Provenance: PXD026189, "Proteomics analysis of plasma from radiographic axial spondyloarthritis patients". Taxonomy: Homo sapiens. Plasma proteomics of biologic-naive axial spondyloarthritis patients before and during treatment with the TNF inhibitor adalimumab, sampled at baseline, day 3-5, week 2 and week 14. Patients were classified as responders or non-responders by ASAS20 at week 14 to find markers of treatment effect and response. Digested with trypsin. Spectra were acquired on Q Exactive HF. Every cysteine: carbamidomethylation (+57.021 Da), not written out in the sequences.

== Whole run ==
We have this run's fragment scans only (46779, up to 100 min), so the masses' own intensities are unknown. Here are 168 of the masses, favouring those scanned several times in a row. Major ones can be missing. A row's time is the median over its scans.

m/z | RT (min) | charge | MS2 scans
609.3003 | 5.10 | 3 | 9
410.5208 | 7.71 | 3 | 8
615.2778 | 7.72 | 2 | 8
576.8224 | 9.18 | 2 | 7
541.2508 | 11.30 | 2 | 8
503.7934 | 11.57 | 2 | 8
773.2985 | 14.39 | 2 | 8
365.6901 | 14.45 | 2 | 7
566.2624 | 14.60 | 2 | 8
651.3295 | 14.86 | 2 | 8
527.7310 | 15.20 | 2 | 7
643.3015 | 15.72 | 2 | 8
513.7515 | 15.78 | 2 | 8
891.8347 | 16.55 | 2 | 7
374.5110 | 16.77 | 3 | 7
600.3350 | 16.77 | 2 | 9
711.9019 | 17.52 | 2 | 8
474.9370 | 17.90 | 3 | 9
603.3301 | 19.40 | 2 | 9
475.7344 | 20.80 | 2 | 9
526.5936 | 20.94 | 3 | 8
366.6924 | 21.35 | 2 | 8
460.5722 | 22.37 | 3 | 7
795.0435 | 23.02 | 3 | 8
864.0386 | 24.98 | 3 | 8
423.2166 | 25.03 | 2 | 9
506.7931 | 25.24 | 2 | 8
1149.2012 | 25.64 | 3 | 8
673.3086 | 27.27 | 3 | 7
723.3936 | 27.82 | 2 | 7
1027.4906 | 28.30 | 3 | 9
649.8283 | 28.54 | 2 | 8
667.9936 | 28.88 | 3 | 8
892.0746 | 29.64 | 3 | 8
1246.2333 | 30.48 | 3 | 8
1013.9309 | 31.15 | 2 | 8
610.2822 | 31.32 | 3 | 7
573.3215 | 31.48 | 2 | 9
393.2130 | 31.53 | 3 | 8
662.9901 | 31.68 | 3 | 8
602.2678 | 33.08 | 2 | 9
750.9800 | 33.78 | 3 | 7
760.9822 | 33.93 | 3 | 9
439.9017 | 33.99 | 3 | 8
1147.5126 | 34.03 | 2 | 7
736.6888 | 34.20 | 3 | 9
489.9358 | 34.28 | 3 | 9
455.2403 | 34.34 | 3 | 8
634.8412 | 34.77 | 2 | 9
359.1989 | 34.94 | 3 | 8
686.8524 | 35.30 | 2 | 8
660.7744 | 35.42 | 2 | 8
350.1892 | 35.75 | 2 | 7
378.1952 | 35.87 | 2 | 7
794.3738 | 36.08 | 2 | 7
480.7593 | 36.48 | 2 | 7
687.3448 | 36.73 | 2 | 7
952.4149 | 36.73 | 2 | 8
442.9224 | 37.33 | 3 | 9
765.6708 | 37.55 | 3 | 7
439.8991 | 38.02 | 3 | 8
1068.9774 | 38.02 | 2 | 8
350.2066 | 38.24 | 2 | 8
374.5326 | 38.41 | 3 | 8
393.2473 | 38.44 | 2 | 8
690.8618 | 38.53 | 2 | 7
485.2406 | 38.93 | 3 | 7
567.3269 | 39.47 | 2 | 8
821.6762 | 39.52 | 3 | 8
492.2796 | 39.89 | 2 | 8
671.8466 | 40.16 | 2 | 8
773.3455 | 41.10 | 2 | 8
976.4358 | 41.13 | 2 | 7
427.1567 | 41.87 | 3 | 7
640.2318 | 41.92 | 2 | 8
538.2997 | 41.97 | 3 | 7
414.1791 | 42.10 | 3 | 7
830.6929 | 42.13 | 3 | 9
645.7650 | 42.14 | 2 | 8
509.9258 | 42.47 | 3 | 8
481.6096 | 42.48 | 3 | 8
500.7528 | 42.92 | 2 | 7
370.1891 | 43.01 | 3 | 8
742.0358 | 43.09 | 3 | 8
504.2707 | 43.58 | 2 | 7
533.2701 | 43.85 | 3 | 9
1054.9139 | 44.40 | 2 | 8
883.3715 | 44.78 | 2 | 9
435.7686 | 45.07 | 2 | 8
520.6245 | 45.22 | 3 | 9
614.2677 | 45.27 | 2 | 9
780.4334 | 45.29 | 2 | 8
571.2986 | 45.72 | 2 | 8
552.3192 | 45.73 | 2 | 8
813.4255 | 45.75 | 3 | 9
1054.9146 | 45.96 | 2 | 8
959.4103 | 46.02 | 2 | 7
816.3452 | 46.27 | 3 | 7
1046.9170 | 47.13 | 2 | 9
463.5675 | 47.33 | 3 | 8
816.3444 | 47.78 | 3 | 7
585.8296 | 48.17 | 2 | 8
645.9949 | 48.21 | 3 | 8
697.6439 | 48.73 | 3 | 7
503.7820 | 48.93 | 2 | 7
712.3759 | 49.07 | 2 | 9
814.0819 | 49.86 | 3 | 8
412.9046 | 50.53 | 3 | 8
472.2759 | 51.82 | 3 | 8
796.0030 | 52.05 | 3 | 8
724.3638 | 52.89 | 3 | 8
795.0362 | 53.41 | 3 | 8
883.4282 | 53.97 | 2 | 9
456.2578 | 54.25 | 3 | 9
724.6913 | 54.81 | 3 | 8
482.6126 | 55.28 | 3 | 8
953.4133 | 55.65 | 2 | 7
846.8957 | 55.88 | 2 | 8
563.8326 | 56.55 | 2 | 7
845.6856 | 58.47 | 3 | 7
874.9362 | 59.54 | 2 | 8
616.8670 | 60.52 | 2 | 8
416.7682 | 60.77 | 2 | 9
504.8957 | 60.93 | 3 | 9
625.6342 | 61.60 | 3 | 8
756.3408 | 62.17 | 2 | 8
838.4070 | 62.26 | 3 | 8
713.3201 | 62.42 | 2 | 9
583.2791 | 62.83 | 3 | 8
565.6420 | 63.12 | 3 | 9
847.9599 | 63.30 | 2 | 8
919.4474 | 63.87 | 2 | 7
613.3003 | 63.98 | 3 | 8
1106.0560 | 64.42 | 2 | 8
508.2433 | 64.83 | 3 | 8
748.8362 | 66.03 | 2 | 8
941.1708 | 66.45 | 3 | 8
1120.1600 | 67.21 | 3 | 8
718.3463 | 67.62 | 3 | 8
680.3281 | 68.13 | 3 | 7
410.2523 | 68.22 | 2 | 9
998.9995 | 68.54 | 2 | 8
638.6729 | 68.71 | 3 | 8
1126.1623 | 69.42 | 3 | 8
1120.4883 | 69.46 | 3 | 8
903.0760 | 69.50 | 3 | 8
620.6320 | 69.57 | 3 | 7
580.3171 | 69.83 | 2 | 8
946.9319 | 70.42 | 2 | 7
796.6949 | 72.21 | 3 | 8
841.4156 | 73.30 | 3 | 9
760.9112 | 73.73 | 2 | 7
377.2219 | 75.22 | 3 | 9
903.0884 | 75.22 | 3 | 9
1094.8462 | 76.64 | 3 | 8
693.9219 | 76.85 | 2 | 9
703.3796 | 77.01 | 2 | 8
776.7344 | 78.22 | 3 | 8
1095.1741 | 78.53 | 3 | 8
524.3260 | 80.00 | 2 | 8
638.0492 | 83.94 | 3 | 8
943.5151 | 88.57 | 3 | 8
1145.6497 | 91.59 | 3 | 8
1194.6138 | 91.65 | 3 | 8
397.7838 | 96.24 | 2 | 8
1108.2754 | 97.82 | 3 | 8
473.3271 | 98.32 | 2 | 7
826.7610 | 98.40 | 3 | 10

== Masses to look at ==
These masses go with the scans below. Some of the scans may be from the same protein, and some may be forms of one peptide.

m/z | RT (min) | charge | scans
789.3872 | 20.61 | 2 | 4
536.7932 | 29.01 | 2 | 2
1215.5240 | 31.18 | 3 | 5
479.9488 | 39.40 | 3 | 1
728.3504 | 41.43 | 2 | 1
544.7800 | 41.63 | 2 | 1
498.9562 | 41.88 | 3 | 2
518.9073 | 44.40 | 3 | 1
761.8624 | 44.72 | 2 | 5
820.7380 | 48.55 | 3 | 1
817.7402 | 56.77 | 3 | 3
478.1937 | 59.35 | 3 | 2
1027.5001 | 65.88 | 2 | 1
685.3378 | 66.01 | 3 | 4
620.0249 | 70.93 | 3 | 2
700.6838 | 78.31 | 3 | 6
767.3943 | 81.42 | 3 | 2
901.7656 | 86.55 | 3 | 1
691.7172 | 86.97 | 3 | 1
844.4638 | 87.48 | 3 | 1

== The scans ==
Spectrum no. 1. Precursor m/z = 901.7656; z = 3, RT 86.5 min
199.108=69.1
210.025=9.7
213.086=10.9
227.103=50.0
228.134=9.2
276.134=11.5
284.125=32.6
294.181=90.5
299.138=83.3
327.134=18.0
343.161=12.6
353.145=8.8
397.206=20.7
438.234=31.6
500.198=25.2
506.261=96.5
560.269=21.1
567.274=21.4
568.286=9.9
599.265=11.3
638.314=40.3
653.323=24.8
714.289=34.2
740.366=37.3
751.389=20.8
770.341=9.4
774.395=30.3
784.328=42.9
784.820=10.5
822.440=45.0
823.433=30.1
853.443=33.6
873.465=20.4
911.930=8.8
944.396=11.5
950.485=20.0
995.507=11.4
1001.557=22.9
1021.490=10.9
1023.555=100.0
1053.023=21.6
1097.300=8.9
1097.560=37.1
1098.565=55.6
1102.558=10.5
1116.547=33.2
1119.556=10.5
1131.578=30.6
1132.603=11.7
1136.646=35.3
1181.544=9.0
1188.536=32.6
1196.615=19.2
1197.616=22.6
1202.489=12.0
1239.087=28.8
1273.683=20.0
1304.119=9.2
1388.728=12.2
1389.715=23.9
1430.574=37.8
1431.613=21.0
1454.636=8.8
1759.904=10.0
Assigned peaks: a2 = 199.108 | internal-PD = 213.086 | b2 = 227.103 | b3 = 284.125 | y2 = 294.181 | b4-18 = 353.145 | b5 = 500.198 | y4 = 506.261 | b6 = 599.265 | y5 = 653.323 | b7 = 714.289 | y6 = 740.366 | b14(2+) = 784.328 | y7 = 853.443 | b9 = 944.396 | y17(2+) = 995.507 | y9 = 1023.555 | y18(2+) = 1053.023 | y19(2+) = 1102.558 | y10 = 1136.646 | b11 = 1202.489 | y22(2+) = 1239.087 | y11 = 1273.683 | y12 = 1388.728 | b13 = 1430.574 | y15 = 1759.904
Sequences that fit: {"PEGSEVDMVEEIDHIGIISFPDFK": "99%"}
Protein: Complement C5 (C5, P01031)

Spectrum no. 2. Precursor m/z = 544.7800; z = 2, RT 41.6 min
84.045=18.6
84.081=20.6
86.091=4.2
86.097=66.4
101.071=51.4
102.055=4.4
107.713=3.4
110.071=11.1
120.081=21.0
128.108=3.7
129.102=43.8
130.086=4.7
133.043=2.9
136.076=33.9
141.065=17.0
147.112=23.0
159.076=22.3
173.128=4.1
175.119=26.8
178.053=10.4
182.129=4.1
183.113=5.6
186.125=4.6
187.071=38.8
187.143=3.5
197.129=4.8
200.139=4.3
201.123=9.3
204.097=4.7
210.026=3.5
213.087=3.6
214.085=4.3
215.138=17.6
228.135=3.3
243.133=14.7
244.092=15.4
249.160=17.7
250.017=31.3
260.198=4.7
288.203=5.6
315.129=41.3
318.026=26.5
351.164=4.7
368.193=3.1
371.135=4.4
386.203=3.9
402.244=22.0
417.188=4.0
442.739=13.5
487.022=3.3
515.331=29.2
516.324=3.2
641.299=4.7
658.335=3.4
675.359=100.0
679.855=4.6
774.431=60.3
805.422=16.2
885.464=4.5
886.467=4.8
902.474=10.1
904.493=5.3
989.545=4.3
Assigned peaks: imm. Q-17 = 84.045 | imm. L/I = 86.097 | imm. Q = 101.071 | imm. C(cam) = 133.043 | a2 = 159.076 | y1 = 175.119 | b2 = 187.071 | internal-QV-28 = 200.139 | internal-QV = 228.135 | internal-DQ = 244.092 | y2 = 288.203 | b3 = 315.129 | y3 = 402.244 | y4 = 515.331 | y5-17 = 658.335 | y5 = 675.359 | y6 = 774.431 | y7-17 = 885.464 | y7-17 13C = 886.467
Sequences that fit: {"ADQVCINLR": "99%"}
Protein: EGF-containing fibulin-like extracellular matrix protein 1 (EFEMP1, Q12805)

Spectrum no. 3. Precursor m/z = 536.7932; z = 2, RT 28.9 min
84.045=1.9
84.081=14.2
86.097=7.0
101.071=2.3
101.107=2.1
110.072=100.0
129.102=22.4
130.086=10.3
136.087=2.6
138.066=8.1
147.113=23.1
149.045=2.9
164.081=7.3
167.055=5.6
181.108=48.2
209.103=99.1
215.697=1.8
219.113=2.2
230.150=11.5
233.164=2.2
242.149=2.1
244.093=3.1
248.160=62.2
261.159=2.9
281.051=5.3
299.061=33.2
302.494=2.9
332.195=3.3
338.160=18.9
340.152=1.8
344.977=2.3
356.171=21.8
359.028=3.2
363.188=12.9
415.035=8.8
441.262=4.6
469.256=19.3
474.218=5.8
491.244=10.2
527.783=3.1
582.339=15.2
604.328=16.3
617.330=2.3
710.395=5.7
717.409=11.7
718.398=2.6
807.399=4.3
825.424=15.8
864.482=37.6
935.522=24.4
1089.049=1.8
Assigned peaks: imm. Q-17 = 84.045 | imm. K-17 = 84.081 | imm. L/I = 86.097 | imm. Q = 101.071 | imm. K = 101.107 | imm. H = 110.072 | y1-18 = 129.102 | y1-17 = 130.086 | y1 = 147.113 | a2 = 181.108 | b2 = 209.103 | internal-AF = 219.113 | y2-18 = 230.150 | internal-FI-28 = 233.164 | internal-LQ = 242.149 | internal-QD = 244.093 | y2 = 248.160 | internal-FI = 261.159 | internal-AFI = 332.195 | b3-18 = 338.160 | b3 = 356.171 | y3 = 363.188 | a4 = 441.262 | b4 = 469.256 | y4-17 = 474.218 | y4 = 491.244 | precursor-18(2+) = 527.783 | b5 = 582.339 | y5 = 604.328 | b6 = 710.395 | y6 = 717.409 | b7 = 825.424 | y7 = 864.482 | y8 = 935.522
Sequences that fit: {"HAFILQDTK": "99%"}
Protein: Complement C2 (C2, P06681)

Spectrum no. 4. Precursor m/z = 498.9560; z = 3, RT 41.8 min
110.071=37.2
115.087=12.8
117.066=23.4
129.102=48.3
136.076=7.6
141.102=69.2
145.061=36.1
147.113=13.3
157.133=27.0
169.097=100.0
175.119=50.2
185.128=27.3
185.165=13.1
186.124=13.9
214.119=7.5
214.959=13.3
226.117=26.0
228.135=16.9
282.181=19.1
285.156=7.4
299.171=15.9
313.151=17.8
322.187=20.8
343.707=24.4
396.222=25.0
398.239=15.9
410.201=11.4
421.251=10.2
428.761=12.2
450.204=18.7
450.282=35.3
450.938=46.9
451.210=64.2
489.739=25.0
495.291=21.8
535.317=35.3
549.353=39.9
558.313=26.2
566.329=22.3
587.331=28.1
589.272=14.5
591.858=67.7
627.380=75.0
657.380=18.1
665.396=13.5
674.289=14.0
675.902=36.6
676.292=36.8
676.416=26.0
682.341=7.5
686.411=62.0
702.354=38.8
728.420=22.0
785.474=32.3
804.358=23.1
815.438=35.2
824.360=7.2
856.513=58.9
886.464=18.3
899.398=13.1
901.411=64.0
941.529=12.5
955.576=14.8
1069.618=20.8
Assigned peaks: imm. H = 110.071 | a2 = 117.066 | y1-18 = 129.102 | b2 = 145.061 | y1 = 147.113 | a3 = 214.119 | internal-PAI = 282.181 | a4 = 285.156 | internal-AIN = 299.171 | b4 = 313.151 | y5(2+) = 343.707 | internal-PAIN = 396.222 | internal-AINV = 398.239 | y7(2+) = 428.761 | y3 = 450.282 | y12(3+) = 450.938 | internal-PAINV = 495.291 | y9(2+) = 535.317 | y4 = 549.353 | internal-PAINVA = 566.329 | y10(2+) = 591.858 | y11(2+) = 627.380 | y12(2+) = 675.902 | y5 = 686.411 | y6 = 785.474 | y7 = 856.513 | y8 = 955.576 | y9 = 1069.618
Sequences that fit: {"GSPAINVAVHVFRK": "99%"}
Protein: Transthyretin (TTR, P02766)

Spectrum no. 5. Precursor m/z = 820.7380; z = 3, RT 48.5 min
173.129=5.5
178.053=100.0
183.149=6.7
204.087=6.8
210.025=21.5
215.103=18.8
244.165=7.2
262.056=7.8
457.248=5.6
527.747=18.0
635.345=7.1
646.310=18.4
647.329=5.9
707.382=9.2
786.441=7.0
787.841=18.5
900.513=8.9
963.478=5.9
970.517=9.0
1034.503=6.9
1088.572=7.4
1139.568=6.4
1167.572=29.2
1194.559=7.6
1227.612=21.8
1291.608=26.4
Assigned peaks: b9(2+) = 527.747 | y11(2+) = 646.310 | y7 = 786.441 | b10 = 1167.572 | y10 = 1194.559 | y11-64 = 1227.612 | y11 = 1291.608
Sequences that fit: {"MSTHARPICLPCTM(ox)EANLALR via the M+2 peak": "60%"}
Protein: Complement C2 (C2, P06681), if the peptide is right

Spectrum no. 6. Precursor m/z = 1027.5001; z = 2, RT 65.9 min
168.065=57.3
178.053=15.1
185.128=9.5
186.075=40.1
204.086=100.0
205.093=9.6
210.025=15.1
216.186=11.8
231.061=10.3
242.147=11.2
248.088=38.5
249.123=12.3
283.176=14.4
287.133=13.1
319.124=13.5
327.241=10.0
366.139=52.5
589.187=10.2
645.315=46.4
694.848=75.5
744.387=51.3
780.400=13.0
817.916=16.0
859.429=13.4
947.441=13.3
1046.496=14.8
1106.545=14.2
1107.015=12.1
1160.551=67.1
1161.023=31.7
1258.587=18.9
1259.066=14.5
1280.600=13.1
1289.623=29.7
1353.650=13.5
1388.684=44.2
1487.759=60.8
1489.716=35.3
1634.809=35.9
Assigned peaks: b2 = 185.128 | y2-17 = 231.061 | b3 = 242.147 | y2 = 248.088 | internal-FT = 249.123 | internal-TAN = 287.133 | y3 = 319.124 | b12(2+) = 645.315 | b13(2+) = 694.848 | b14(2+) = 744.387 | b15(2+) = 817.916 | b16-18(2+) = 859.429 | y9-18 = 947.441 | b12 = 1289.623 | b13 = 1388.684 | b14 = 1487.759 | b15 = 1634.809
Sequences that fit: {"ALGISPFHEHAEVVFTAND": "90%"}
Protein: Transthyretin (TTR, P02766)

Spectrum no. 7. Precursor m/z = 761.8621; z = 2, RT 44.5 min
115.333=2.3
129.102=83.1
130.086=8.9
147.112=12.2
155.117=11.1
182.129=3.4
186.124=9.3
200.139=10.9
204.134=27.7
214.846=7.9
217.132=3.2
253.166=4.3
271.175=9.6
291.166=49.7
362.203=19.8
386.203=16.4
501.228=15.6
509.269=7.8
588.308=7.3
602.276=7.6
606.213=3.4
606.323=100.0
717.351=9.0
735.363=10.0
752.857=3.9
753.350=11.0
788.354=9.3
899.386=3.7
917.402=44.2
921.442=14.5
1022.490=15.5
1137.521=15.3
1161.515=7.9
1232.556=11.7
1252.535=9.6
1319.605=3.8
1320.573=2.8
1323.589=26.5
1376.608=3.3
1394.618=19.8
Assigned peaks: y1-18 = 129.102 | y1-17 = 130.086 | y1 = 147.112 | b2-18 = 182.129 | y2-18 = 186.124 | b2 = 200.139 | y2 = 204.134 | b3-18 = 253.166 | b3 = 271.175 | y3 = 291.166 | y4 = 362.203 | b4 = 386.203 | b5 = 501.228 | y5 = 509.269 | y6-18 = 588.308 | b6 = 602.276 | y6 = 606.323 | y7-18 = 717.351 | y7 = 735.363 | precursor-18(2+) = 752.857 | precursor-17(2+) = 753.350 | b7 = 788.354 | b8-18 = 899.386 | b8 = 917.402 | y8 = 921.442 | y9 = 1022.490 | y10 = 1137.521 | b10 = 1161.515 | b11 = 1232.556 | y11 = 1252.535 | y12 = 1323.589 | b13 = 1376.608 | y13 = 1394.618
Sequences that fit: {"KAADDTWEPFASGK": "99%"}
Protein: Transthyretin (TTR, P02766)

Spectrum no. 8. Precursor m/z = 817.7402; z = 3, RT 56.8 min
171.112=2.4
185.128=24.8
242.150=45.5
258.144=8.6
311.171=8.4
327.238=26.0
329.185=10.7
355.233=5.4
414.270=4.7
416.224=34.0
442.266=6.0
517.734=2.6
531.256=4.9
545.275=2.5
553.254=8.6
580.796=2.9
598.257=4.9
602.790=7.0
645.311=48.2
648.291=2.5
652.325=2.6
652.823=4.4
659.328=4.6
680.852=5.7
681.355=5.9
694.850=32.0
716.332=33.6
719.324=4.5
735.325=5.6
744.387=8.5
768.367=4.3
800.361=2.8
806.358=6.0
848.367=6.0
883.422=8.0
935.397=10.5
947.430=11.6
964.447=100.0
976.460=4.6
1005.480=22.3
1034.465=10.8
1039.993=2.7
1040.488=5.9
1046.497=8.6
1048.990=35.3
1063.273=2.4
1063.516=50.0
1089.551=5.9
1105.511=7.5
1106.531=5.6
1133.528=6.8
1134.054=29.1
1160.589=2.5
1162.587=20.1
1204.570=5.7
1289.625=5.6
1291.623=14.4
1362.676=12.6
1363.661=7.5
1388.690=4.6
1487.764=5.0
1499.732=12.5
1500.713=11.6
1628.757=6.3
Compared with scan 6, the neutral mass is about 397.21 Da heavier. The peaks in common include that scan's b2, b3, b12, b12(2+), b13, b13(2+), b14 and b14(2+). Moved by the same mass: that scan's y3 to 716.332 (y7 here).
Assigned peaks: internal-LG = 171.112 | b2 = 185.128 | b3 = 242.150 | internal-GIS = 258.144 | a4 = 327.238 | b4 = 355.233 | a5 = 414.270 | y4 = 416.224 | b5 = 442.266 | y5 = 531.256 | b10(2+) = 545.275 | b11(2+) = 580.796 | b12(2+) = 645.311 | internal-PFHEH = 648.291 | b13(2+) = 694.850 | y7 = 716.332 | internal-PFHEHA = 719.324 | b14(2+) = 744.387 | y8-17 = 800.361 | y16(2+) = 883.422 | y9-17 = 947.430 | y9 = 964.447 | y18(2+) = 1005.480 | y19-18(2+) = 1039.993 | y19-17(2+) = 1040.488 | y10-17 = 1046.497 | y19(2+) = 1048.990 | y10 = 1063.516 | b10 = 1089.551 | y21(2+) = 1134.054 | b11 = 1160.589 | y11 = 1162.587 | b12 = 1289.625 | y12 = 1291.623 | y13 = 1362.676 | b13 = 1388.690 | b14 = 1487.764 | y14 = 1499.732 | y15 = 1628.757
Sequences that fit: {"ALGISPFHEHAEVVFTANDSGPR": "99%"}
Protein: Transthyretin (TTR, P02766)

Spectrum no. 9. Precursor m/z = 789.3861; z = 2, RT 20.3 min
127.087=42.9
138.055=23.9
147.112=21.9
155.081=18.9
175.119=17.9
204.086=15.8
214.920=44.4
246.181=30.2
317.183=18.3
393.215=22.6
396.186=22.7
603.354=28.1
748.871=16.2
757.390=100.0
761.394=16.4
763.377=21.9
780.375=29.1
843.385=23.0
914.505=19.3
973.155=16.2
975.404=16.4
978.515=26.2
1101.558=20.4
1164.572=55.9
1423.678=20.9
Assigned peaks: a2 = 127.087 | y1 = 147.112 | b2 = 155.081 | y2 = 246.181 | y3 = 393.215 | b5-18 = 396.186 | y5 = 603.354 | precursor-64(2+) = 757.390 | y6 = 763.377 | precursor-18(2+) = 780.375 | y8-64 = 914.505 | b10 = 975.404 | y8 = 978.515 | y10 = 1164.572 | y13 = 1423.678
Sequences that fit: {"GPTGTGESKCPLM(ox)VK": "98%"}
Protein: Transthyretin (TTR, P02766)

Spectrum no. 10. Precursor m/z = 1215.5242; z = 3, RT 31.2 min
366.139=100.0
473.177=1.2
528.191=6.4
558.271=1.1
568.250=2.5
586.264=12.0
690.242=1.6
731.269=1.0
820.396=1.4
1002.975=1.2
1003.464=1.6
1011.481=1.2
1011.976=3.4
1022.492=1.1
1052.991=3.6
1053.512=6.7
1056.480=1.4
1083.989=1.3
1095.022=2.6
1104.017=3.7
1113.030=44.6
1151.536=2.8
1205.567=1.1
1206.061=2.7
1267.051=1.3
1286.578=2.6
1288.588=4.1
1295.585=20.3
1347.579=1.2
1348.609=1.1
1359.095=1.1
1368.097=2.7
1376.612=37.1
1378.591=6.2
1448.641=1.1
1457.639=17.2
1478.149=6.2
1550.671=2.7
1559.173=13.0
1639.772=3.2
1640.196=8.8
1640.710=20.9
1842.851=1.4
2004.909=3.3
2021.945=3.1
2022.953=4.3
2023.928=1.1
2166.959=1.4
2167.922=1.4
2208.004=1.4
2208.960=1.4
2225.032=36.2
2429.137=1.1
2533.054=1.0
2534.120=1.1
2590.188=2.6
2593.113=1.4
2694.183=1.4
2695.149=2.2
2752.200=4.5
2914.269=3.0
Assigned peaks: b21(2+) = 1347.579 | y22(2+) = 1348.609 | b16 = 2004.909 | b20 = 2534.120 | b21 = 2694.183
Sequences that fit: {"CYPRNPCQDPYILTPENRCVCPVSNAM(ox)CR via the M+1 peak": "25%", "CYPRNPCQDPYILTPENRCVCPVSN(deam)AM(ox)CR": "20%", "CYPRN(deam)PCQDPYILTPENRCVCPVSNAM(ox)CR": "5%"}
Protein: EGF-containing fibulin-like extracellular matrix protein 1 (EFEMP1, Q12805), if the peptide is right

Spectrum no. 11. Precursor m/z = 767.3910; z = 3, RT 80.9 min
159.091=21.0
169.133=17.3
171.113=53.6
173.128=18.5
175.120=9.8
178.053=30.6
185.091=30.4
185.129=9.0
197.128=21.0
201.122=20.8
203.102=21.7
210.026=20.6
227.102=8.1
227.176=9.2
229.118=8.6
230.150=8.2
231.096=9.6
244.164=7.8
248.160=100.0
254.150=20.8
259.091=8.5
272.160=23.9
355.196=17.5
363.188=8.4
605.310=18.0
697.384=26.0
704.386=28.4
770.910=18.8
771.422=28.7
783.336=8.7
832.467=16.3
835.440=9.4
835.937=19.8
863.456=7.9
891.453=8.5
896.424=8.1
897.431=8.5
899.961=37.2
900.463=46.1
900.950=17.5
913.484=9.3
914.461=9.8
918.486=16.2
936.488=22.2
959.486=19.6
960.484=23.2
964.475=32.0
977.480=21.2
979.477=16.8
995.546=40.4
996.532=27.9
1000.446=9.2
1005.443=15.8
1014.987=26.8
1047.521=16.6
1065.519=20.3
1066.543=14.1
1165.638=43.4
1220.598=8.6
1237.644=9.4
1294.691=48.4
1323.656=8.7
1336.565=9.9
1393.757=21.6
Assigned peaks: b2 = 171.113 | internal-TT-18 = 185.091 | internal-VE-28 = 201.122 | internal-TT = 203.102 | internal-VE = 229.118 | y2-18 = 230.150 | internal-TE = 231.096 | a3 = 244.164 | y2 = 248.160 | b3-18 = 254.150 | internal-EE = 259.091 | b3 = 272.160 | b4-18 = 355.196 | y3 = 363.188 | y5 = 605.310 | y12(2+) = 697.384 | y6 = 704.386 | y13(2+) = 770.910 | y7 = 832.467 | y14(2+) = 835.440 | y15-17(2+) = 891.453 | y15(2+) = 899.961 | y15(2+) 13C = 900.463 | b17-18(2+) = 960.484 | y16(2+) = 964.475 | y8 = 995.546 | y17(2+) = 1014.987 | y18(2+) = 1065.519 | y10 = 1165.638 | y11 = 1294.691 | y12 = 1393.757
Sequences that fit: {"GLTTEEEFVEGIYKVEIDTK": "99%"}
Protein: Transthyretin (TTR, P02766)

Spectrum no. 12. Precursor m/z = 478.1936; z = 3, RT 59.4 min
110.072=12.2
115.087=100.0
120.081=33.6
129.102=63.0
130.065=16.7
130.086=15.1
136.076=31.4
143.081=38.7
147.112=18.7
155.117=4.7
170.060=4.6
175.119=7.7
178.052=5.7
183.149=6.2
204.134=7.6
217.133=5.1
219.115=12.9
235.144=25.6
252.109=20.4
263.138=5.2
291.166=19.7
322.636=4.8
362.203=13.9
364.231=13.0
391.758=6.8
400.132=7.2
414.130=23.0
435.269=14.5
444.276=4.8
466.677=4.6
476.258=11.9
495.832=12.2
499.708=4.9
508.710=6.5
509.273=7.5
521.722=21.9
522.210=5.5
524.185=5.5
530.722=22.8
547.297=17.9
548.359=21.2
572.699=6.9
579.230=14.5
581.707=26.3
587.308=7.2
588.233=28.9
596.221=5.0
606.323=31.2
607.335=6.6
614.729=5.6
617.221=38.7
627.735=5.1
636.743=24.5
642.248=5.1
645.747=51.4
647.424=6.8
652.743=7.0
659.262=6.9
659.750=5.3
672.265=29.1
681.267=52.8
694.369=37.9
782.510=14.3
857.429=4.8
Compared with scan 7, this peptide measures about 90.15 Da lighter. Recurring here: that scan's y1, y2, y3, y4, y5 and y6.
Assigned peaks: a2 = 115.087 | imm. F = 120.081 | y1-18 = 129.102 | y1-17 = 130.086 | b2 = 143.081 | y1 = 147.112 | y2 = 204.134 | y3 = 291.166 | y4 = 362.203 | y5 = 509.273 | y9-18(2+) = 521.722 | y9-17(2+) = 522.210 | y9(2+) = 530.722 | y10-18(2+) = 579.230 | y10(2+) = 588.233 | y6 = 606.323 | y11-18(2+) = 636.743 | b6-18 = 642.248 | y11(2+) = 645.747 | y12-18(2+) = 672.265 | y12(2+) = 681.267
Sequences that fit: {"AADDTWEPFASGK with a calcium ion in place of two protons (+37.947 Da) (unlocalised)": "90%"}
Protein: Transthyretin (TTR, P02766)

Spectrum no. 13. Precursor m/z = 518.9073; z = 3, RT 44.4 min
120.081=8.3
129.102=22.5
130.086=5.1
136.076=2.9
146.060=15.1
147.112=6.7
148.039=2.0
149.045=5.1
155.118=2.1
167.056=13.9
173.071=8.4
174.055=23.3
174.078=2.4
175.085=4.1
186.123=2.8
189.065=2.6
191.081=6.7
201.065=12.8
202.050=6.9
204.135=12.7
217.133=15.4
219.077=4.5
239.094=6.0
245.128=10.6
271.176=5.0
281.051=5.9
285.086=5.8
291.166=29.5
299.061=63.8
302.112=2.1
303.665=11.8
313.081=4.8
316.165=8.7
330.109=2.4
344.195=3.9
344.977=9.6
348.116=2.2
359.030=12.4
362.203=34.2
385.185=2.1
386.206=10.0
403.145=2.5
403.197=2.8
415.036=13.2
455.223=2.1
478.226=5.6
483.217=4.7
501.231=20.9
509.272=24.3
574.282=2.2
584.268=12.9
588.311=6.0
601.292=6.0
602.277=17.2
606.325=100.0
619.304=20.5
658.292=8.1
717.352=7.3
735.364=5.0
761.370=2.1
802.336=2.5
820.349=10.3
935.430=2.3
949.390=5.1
Against scan 7, this peptide measures about 31.99 Da heavier. Shared peaks include scan 7's b6, y1, y2, y3, y4, y5, y6 and y7. Moved by the same mass: that scan's b7 to 820.349, b8 to 949.390.
Assigned peaks: imm. F = 120.081 | y1-18 = 129.102 | y1-17 = 130.086 | y1 = 147.112 | y2-18 = 186.123 | y2 = 204.135 | internal-PF-28 = 217.133 | internal-PF = 245.128 | b3 = 271.176 | y3 = 291.166 | y6(2+) = 303.665 | internal-PFA = 316.165 | internal-W(diox)E-18 = 330.109 | y4-18 = 344.195 | internal-W(diox)E = 348.116 | y4 = 362.203 | b4 = 386.206 | internal-ADDT = 403.145 | internal-PFAS = 403.197 | b5-18 = 483.217 | b5 = 501.231 | y5 = 509.272 | a6 = 574.282 | b6-18 = 584.268 | y6-18 = 588.311 | b6 = 602.277 | y6 = 606.325 | y7-18 = 717.352 | y7 = 735.364 | b7-18 = 802.336 | b7 = 820.349 | y8-18 = 935.430 | b8 = 949.390
Sequences that fit: {"KAADDTW(diox)EPFASGK": "90%"}
Protein: Transthyretin (TTR, P02766)

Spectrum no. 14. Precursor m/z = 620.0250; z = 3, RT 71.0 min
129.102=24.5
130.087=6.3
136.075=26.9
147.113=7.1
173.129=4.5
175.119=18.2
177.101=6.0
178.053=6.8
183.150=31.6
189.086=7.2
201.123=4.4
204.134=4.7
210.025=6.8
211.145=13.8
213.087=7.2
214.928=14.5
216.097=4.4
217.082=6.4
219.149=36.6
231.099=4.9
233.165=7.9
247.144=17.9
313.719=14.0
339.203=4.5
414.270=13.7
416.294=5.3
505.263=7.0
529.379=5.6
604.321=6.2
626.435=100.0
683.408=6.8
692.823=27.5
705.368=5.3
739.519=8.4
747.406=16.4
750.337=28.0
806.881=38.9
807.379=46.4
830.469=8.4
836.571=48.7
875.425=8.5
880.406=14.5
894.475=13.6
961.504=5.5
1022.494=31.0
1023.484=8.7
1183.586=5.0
Assigned peaks: y1 = 175.119 | y5(2+) = 313.719 | y3 = 416.294 | y4 = 529.379 | y5 = 626.435 | y6 = 739.519 | y7 = 836.571 | b8 = 875.425 | b9 = 1022.494
Sequences that fit: {"FNDKLAEGFPLPLLKR": "90%"}
Protein: Lipopolysaccharide-binding protein (LBP, P18428)

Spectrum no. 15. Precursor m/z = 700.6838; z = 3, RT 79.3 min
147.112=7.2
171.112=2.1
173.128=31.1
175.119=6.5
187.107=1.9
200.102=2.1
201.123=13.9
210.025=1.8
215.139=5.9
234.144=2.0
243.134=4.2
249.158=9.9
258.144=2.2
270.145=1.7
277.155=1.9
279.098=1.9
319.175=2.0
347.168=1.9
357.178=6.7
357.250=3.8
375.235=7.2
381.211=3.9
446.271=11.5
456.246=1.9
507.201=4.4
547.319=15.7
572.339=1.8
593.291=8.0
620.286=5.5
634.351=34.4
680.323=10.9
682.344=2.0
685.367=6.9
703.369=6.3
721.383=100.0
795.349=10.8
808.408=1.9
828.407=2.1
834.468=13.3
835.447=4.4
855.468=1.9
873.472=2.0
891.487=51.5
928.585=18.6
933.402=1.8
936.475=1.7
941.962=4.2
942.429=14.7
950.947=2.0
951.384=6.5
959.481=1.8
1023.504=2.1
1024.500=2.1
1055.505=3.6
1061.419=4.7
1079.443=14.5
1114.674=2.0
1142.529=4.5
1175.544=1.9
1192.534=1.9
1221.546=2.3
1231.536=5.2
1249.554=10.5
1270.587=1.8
Assigned peaks: y1 = 147.112 | a2 = 173.128 | b2 = 201.123 | y2 = 234.144 | y3 = 381.211 | y5 = 593.291 | y6 = 680.323 | y7 = 795.349 | y9 = 1055.505 | y10 = 1142.529 | y11 = 1270.587
Sequences that fit: {"SLQEMKLQSLFDSPDFSK": "99%"}
Protein: Pigment epithelium-derived factor (SERPINF1, P36955)

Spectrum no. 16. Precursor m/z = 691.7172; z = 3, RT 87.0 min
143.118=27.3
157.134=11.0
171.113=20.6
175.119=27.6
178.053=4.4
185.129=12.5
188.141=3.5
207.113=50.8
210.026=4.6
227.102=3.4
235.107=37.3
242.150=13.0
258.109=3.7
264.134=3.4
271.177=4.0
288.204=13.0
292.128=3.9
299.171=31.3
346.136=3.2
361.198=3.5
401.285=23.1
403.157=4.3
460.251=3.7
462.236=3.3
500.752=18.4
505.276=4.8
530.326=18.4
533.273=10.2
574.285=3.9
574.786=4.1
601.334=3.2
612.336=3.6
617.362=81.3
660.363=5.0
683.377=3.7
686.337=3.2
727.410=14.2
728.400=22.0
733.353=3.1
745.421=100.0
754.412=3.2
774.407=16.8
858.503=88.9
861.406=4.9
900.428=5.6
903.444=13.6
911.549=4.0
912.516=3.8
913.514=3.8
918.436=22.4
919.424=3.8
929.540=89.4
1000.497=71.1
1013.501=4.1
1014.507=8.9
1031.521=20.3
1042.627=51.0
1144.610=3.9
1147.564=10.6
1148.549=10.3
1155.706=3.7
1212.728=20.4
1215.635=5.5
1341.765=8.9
Assigned peaks: a2 = 143.118 | internal-LA-28 = 157.134 | b2 = 171.113 | y1 = 175.119 | internal-LA = 185.129 | internal-YA-28 = 207.113 | internal-YA = 235.107 | internal-LQ = 242.150 | internal-QE = 258.109 | internal-QY-28 = 264.134 | a3 = 271.177 | y2 = 288.204 | internal-QY = 292.128 | b3 = 299.171 | y3 = 401.285 | b4 = 462.236 | a5 = 505.276 | y4 = 530.326 | b5 = 533.273 | y5 = 617.362 | y6-18 = 727.410 | y6-17 = 728.400 | y6 = 745.421 | y7 = 858.503 | b8 = 861.406 | b9-18 = 900.428 | y8-17 = 912.516 | y8-17 13C = 913.514 | b9 = 918.436 | y8 = 929.540 | b10-18 = 1013.501 | b10 = 1031.521 | y9 = 1042.627 | b11 = 1144.610 | y10 = 1155.706 | y11 = 1212.728 | b12 = 1215.635 | y12 = 1341.765
Sequences that fit: {"GLQYAAQEGLLALQSELLR": "99%"}
Protein: Lipopolysaccharide-binding protein (LBP, P18428)

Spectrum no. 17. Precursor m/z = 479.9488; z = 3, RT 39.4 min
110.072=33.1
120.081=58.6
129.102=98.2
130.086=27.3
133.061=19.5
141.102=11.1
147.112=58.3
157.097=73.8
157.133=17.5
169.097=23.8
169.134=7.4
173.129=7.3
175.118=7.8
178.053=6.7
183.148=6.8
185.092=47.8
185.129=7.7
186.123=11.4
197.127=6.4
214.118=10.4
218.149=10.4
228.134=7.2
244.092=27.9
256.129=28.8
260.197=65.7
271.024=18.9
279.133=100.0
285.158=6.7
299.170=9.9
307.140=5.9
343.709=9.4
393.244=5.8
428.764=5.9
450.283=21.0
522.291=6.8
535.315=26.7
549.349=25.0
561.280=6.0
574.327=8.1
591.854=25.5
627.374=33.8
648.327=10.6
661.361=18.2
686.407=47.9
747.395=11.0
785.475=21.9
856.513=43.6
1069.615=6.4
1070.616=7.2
Compared with scan 4, this peptide measures about 57.02 Da lighter. Recurring here: scan 4's y5(2+), y6, y7, y7(2+), y9, y9(2+), y10(2+) and y11(2+). Shifted by that mass: scan 4's b4 to 256.129 (b3 here).
Assigned peaks: imm. H = 110.072 | imm. F = 120.081 | y1-18 = 129.102 | y1-17 = 130.086 | internal-PA-28 = 141.102 | y1 = 147.112 | a2 = 157.097 | internal-AI-28 = 157.133 | internal-PA = 169.097 | b2 = 185.092 | internal-AI = 185.129 | internal-NV-28 = 186.123 | internal-NV = 214.118 | a3 = 228.134 | b3 = 256.129 | internal-AIN = 299.170 | y5(2+) = 343.709 | y6(2+) = 393.244 | y7(2+) = 428.764 | y3 = 450.283 | y9(2+) = 535.315 | y4 = 549.349 | y10(2+) = 591.854 | y11(2+) = 627.374 | y5 = 686.407 | y6 = 785.475 | y7 = 856.513 | y9 = 1069.615 | y9 13C = 1070.616
Sequences that fit: {"SPAINVAVHVFRK": "99%"}
Protein: Transthyretin (TTR, P02766)

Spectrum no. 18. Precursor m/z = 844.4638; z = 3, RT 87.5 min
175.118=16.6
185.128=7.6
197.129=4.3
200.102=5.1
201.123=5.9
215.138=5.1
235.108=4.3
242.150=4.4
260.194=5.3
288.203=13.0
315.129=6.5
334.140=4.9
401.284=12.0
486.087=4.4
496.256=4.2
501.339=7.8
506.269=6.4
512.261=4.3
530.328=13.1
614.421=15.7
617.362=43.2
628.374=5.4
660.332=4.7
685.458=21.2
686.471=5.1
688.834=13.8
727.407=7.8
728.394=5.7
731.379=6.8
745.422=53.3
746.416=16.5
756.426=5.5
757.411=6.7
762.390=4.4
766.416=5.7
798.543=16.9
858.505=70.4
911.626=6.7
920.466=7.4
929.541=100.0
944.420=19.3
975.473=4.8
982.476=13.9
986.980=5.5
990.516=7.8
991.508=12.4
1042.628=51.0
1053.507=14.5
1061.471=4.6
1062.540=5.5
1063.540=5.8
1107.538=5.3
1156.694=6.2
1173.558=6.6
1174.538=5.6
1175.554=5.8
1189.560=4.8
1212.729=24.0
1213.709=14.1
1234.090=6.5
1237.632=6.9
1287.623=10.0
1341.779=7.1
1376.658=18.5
Against scan 16, this peptide measures about 458.24 Da heavier. The peaks in common include that scan's y4, y5, y6, y7, y8, y9, y11 and y12. Shifted by that mass: scan 16's b3 to 757.411 (b7 here), b4 to 920.466 (b8 here), b5 to 991.508 (b9 here), b9 to 1376.658 (b13 here).
Assigned peaks: y1 = 175.118 | internal-LA = 185.128 | b2-18 = 197.129 | internal-AQ = 200.102 | b2 = 215.138 | internal-YA = 235.108 | internal-LQ = 242.150 | y2 = 288.203 | internal-QEG = 315.129 | y3 = 401.284 | b9(2+) = 496.256 | y4 = 530.328 | y5 = 617.362 | b6 = 628.374 | b12(2+) = 660.332 | b13(2+) = 688.834 | y6-18 = 727.407 | y6-17 = 728.394 | y6 = 745.422 | b7 = 757.411 | y7 = 858.505 | b8 = 920.466 | y8 = 929.541 | b9 = 991.508 | y9 = 1042.628 | b10 = 1062.540 | b10 13C = 1063.540 | b11-17 = 1173.558 | y11 = 1212.729 | y12 = 1341.779 | b13 = 1376.658
Sequences that fit: {"ITDKGLQ(deam)YAAQEGLLALQSELLR": "95%"}
Protein: Lipopolysaccharide-binding protein (LBP, P18428)

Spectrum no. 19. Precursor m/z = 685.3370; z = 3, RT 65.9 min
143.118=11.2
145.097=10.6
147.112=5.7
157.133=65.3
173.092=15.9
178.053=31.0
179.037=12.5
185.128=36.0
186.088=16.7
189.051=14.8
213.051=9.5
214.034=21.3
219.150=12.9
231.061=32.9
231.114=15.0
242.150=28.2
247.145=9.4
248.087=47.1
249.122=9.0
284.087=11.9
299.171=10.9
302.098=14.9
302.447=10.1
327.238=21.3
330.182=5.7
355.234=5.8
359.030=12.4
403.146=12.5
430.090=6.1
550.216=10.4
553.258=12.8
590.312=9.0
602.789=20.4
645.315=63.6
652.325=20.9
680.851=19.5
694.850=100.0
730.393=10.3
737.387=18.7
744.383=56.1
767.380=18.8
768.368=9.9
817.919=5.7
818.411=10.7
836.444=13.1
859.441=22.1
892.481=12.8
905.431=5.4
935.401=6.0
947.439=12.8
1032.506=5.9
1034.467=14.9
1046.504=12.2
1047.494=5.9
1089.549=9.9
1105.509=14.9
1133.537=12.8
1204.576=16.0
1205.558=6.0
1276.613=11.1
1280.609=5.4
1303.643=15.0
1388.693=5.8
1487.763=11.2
Same neutral mass as scan 6, in a different charge state and at about the same time. Shared peaks include that scan's b3, b12(2+), b13, b13(2+), b14, b14(2+), b15(2+) and y2.
Assigned peaks: internal-TA-28 = 145.097 | a2 = 157.133 | internal-TA = 173.092 | b2 = 185.128 | internal-AN = 186.088 | internal-VF-28 = 219.150 | y2-17 = 231.061 | internal-FT-18 = 231.114 | b3 = 242.150 | internal-VF = 247.145 | y2 = 248.087 | internal-FT = 249.122 | y3-17 = 302.098 | a4 = 327.238 | b4 = 355.234 | y4-17 = 403.146 | y5-17 = 550.216 | b12(2+) = 645.315 | b13(2+) = 694.850 | b14(2+) = 744.383 | b15(2+) = 817.919 | b16-18(2+) = 859.441 | y9-18 = 947.439 | b10 = 1089.549 | b13 = 1388.693 | b14 = 1487.763
Sequences that fit: {"ALGISPFHEHAEVVFTAND": "99%"}
Protein: Transthyretin (TTR, P02766)

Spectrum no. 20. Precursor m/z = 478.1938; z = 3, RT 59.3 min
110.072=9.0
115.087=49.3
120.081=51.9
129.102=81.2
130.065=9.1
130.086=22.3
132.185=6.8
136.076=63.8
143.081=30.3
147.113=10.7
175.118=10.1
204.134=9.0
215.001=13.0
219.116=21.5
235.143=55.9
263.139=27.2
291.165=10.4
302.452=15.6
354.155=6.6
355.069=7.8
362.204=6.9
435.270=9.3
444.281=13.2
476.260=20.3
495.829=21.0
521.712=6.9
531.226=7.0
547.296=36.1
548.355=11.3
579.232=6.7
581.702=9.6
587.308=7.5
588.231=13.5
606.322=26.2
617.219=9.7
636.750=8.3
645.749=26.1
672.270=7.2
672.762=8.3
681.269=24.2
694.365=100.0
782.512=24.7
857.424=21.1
The same precursor as scan 12 and at about the same time. A modification may sit on another residue here, which would move the fragments between the two sites. Recurring here: scan 12's y1, y2, y3, y4, y6, y10(2+), y11(2+) and y12(2+).
Assigned peaks: a2 = 115.087 | imm. F = 120.081 | y1-18 = 129.102 | y1-17 = 130.086 | b2 = 143.081 | y1 = 147.113 | y2 = 204.134 | y3 = 291.165 | y4 = 362.204 | y10-18(2+) = 579.232 | y10(2+) = 588.231 | y6 = 606.322 | y11-18(2+) = 636.750 | y11(2+) = 645.749 | y12-18(2+) = 672.270 | y12-17(2+) = 672.762 | y12(2+) = 681.269
Sequences that fit: {"AADDTWEPFASGK, carrying a calcium ion in place of two protons (+37.947 Da) at an undetermined site": "90%"}
Protein: Transthyretin (TTR, P02766)

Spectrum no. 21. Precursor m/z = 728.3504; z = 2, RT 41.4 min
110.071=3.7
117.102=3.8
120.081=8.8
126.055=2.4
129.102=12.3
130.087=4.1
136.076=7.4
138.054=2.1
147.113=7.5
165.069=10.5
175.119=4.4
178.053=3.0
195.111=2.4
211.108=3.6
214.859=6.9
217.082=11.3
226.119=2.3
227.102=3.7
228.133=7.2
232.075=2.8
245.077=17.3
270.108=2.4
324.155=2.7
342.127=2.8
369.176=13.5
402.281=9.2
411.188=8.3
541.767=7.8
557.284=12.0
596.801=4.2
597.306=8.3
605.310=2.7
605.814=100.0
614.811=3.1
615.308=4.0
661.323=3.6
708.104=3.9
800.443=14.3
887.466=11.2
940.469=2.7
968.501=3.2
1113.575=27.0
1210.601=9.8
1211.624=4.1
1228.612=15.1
Assigned peaks: none made
Sequences that fit: none found

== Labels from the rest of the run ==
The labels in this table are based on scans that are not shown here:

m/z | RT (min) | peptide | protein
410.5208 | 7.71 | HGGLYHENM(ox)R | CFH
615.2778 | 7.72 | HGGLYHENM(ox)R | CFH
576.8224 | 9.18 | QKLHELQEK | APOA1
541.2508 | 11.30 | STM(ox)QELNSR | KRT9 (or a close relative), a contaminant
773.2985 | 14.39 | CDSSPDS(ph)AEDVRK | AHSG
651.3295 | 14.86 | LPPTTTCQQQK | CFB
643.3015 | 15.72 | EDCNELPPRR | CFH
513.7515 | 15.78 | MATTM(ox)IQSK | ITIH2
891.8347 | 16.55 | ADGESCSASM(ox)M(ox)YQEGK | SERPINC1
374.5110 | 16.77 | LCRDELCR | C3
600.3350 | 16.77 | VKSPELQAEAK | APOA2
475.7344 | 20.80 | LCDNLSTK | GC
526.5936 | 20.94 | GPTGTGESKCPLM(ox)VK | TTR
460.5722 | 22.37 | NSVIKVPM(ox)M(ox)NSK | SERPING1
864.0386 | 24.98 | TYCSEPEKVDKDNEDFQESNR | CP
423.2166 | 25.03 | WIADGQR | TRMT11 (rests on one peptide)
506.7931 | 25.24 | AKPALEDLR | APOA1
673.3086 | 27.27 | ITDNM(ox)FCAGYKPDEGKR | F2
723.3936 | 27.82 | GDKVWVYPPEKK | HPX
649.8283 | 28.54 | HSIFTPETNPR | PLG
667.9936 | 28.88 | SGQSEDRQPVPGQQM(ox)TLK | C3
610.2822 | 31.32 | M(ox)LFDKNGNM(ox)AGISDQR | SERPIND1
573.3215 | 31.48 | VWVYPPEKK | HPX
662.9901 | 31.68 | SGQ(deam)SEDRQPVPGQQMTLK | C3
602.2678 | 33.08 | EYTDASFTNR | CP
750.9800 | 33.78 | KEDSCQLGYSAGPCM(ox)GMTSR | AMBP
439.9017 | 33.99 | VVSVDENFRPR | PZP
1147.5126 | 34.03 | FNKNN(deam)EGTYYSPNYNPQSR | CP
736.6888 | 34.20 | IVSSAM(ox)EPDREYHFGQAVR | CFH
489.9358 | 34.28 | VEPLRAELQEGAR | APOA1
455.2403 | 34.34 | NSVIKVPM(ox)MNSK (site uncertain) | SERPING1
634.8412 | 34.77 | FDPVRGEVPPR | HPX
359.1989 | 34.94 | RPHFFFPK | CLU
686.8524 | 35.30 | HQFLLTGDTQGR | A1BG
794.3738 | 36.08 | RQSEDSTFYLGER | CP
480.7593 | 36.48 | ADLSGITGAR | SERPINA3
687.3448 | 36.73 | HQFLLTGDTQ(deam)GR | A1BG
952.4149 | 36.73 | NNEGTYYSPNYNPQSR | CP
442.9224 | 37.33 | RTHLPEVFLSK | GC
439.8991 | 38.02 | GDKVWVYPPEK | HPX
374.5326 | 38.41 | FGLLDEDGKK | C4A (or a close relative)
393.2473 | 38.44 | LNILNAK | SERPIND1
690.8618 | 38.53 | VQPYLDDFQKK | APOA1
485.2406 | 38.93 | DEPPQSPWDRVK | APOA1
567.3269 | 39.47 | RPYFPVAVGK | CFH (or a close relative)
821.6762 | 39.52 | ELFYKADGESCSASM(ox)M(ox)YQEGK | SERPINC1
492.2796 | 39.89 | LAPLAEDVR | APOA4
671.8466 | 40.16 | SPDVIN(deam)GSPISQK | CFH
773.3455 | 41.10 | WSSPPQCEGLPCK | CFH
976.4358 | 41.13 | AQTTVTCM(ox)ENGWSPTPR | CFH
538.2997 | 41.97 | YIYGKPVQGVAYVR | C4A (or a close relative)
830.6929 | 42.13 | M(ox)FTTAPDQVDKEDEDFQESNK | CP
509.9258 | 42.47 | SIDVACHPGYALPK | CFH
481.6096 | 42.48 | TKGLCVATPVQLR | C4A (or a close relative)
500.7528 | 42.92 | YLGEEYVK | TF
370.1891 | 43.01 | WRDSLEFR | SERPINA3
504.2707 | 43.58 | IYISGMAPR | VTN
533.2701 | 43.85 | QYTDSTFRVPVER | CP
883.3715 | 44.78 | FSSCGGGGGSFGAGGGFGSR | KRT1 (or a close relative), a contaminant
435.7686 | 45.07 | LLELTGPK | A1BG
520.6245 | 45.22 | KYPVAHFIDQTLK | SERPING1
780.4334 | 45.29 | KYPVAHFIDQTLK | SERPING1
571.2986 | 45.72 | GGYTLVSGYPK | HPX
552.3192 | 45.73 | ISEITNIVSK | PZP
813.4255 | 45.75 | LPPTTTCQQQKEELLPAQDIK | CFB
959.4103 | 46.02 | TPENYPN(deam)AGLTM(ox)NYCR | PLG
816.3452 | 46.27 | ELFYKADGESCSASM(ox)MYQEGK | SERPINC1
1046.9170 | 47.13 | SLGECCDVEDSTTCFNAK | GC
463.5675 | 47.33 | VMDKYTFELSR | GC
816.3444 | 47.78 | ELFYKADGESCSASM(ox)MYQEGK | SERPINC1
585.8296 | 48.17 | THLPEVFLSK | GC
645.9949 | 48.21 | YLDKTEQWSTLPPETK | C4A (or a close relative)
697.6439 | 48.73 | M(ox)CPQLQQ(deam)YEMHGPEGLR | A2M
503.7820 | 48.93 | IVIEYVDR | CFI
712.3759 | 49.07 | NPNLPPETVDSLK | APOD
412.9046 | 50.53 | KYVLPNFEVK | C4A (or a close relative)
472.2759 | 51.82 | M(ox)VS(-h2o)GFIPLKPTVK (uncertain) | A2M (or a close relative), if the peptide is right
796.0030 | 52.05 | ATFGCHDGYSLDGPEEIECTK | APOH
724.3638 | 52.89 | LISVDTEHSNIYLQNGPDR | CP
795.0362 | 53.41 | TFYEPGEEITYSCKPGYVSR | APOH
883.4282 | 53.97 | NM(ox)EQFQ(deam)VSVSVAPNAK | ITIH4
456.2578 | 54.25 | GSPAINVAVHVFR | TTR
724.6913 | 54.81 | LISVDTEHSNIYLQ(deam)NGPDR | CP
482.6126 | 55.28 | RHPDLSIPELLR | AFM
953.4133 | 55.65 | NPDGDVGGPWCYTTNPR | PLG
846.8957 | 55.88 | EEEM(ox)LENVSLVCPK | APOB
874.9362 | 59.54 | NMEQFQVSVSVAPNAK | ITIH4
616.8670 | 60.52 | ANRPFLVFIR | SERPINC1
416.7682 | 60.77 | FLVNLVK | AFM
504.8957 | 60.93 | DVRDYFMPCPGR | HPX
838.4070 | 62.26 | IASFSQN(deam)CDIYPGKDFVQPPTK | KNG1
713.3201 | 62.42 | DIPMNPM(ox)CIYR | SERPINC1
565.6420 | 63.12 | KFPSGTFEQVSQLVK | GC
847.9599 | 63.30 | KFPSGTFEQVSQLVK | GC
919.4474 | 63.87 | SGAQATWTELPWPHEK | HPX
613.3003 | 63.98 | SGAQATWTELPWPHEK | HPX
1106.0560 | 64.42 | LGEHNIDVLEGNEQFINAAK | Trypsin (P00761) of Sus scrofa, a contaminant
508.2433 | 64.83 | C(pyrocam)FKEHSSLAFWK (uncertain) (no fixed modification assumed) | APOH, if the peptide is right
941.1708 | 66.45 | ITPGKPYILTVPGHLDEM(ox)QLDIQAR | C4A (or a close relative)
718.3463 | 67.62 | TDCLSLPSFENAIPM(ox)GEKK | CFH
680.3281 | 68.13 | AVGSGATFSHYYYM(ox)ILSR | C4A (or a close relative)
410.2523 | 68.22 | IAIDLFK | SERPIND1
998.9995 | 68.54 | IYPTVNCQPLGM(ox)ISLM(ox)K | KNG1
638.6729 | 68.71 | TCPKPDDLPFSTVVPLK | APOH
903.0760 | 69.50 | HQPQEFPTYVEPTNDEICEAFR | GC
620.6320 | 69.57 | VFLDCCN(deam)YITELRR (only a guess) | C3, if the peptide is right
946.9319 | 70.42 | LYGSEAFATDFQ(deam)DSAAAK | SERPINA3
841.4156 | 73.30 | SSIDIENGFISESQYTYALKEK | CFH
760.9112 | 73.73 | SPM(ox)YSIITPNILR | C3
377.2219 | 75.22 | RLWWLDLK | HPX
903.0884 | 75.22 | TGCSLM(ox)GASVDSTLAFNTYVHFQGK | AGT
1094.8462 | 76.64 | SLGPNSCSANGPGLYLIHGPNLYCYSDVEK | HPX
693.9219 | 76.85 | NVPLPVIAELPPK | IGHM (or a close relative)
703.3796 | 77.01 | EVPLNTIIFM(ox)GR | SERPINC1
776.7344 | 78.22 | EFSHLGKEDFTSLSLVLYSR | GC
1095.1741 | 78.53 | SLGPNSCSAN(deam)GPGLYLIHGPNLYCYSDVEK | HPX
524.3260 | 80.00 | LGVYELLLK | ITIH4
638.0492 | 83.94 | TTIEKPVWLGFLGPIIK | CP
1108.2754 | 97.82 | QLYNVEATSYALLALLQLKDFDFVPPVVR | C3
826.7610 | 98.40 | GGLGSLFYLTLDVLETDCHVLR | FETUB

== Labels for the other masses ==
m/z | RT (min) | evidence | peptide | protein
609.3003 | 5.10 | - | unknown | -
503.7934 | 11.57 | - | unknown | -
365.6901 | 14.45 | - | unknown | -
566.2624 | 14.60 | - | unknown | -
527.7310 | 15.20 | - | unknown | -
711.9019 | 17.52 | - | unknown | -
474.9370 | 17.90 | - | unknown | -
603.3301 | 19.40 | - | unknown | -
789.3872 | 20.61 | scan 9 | GPTGTGESKCPLM(ox)VK | TTR
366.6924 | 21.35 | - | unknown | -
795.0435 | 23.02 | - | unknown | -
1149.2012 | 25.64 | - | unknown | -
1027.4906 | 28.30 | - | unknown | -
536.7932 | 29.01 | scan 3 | HAFILQDTK | C2
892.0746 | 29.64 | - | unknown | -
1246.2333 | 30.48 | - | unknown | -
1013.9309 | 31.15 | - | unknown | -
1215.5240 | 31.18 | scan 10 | CYPRNPCQDPYILTPENRCVCPVSNAM(ox)CR via the M+1 peak (only a guess) | EFEMP1, if the peptide is right
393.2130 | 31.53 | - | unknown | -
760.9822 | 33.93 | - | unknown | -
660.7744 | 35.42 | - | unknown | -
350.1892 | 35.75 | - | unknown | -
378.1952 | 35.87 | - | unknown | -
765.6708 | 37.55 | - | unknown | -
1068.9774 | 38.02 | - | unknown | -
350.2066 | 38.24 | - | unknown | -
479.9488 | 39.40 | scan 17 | SPAINVAVHVFRK | TTR
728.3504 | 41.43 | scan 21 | unknown | -
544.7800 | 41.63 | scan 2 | ADQVCINLR | EFEMP1
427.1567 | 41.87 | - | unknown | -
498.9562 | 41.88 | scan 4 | GSPAINVAVHVFRK | TTR
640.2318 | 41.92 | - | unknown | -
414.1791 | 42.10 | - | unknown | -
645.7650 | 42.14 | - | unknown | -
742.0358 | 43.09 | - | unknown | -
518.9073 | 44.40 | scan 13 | KAADDTW(diox)EPFASGK | TTR
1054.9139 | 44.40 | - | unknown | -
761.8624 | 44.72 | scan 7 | KAADDTWEPFASGK | TTR
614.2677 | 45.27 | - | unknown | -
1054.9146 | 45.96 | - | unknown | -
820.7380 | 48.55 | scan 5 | MSTHARPICLPCTM(ox)EANLALR via the M+2 peak (uncertain) | C2, if the peptide is right
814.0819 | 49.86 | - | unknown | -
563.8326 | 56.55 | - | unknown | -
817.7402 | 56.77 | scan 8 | ALGISPFHEHAEVVFTANDSGPR | TTR
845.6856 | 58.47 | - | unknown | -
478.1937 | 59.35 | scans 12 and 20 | AADDTWEPFASGK with a calcium ion in place of two protons (+37.947 Da); the site is not settled | TTR
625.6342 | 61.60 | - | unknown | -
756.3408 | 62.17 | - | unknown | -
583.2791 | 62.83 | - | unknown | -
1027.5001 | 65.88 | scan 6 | ALGISPFHEHAEVVFTAND | TTR
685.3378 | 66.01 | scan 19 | ALGISPFHEHAEVVFTAND | TTR
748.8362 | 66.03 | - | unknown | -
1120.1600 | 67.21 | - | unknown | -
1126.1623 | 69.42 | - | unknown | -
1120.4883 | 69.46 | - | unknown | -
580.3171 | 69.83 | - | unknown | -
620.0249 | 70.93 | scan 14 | FNDKLAEGFPLPLLKR | LBP
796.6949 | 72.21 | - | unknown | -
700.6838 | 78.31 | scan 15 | SLQEMKLQSLFDSPDFSK | SERPINF1
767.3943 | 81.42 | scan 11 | GLTTEEEFVEGIYKVEIDTK | TTR
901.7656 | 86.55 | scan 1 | PEGSEVDMVEEIDHIGIISFPDFK | C5
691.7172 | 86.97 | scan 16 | GLQYAAQEGLLALQSELLR | LBP
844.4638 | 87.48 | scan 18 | ITDKGLQ(deam)YAAQEGLLALQSELLR | LBP
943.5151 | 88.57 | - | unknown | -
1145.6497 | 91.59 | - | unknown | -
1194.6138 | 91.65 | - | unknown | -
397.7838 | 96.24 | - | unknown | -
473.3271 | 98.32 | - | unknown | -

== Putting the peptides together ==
- Scans 4, 6, 7, 8, 9, 11, 12, 13, 17, 19 and 20: 8 peptides of Transthyretin (TTR, P02766). These scans cover residues 21-35, 42-68, 77-96 and 101-123 of its 147 residues.
- Scans 14, 16 and 18: 3 peptides of Lipopolysaccharide-binding protein (LBP, P18428). These scans cover residues 34-56 and 440-455 of its 481 residues.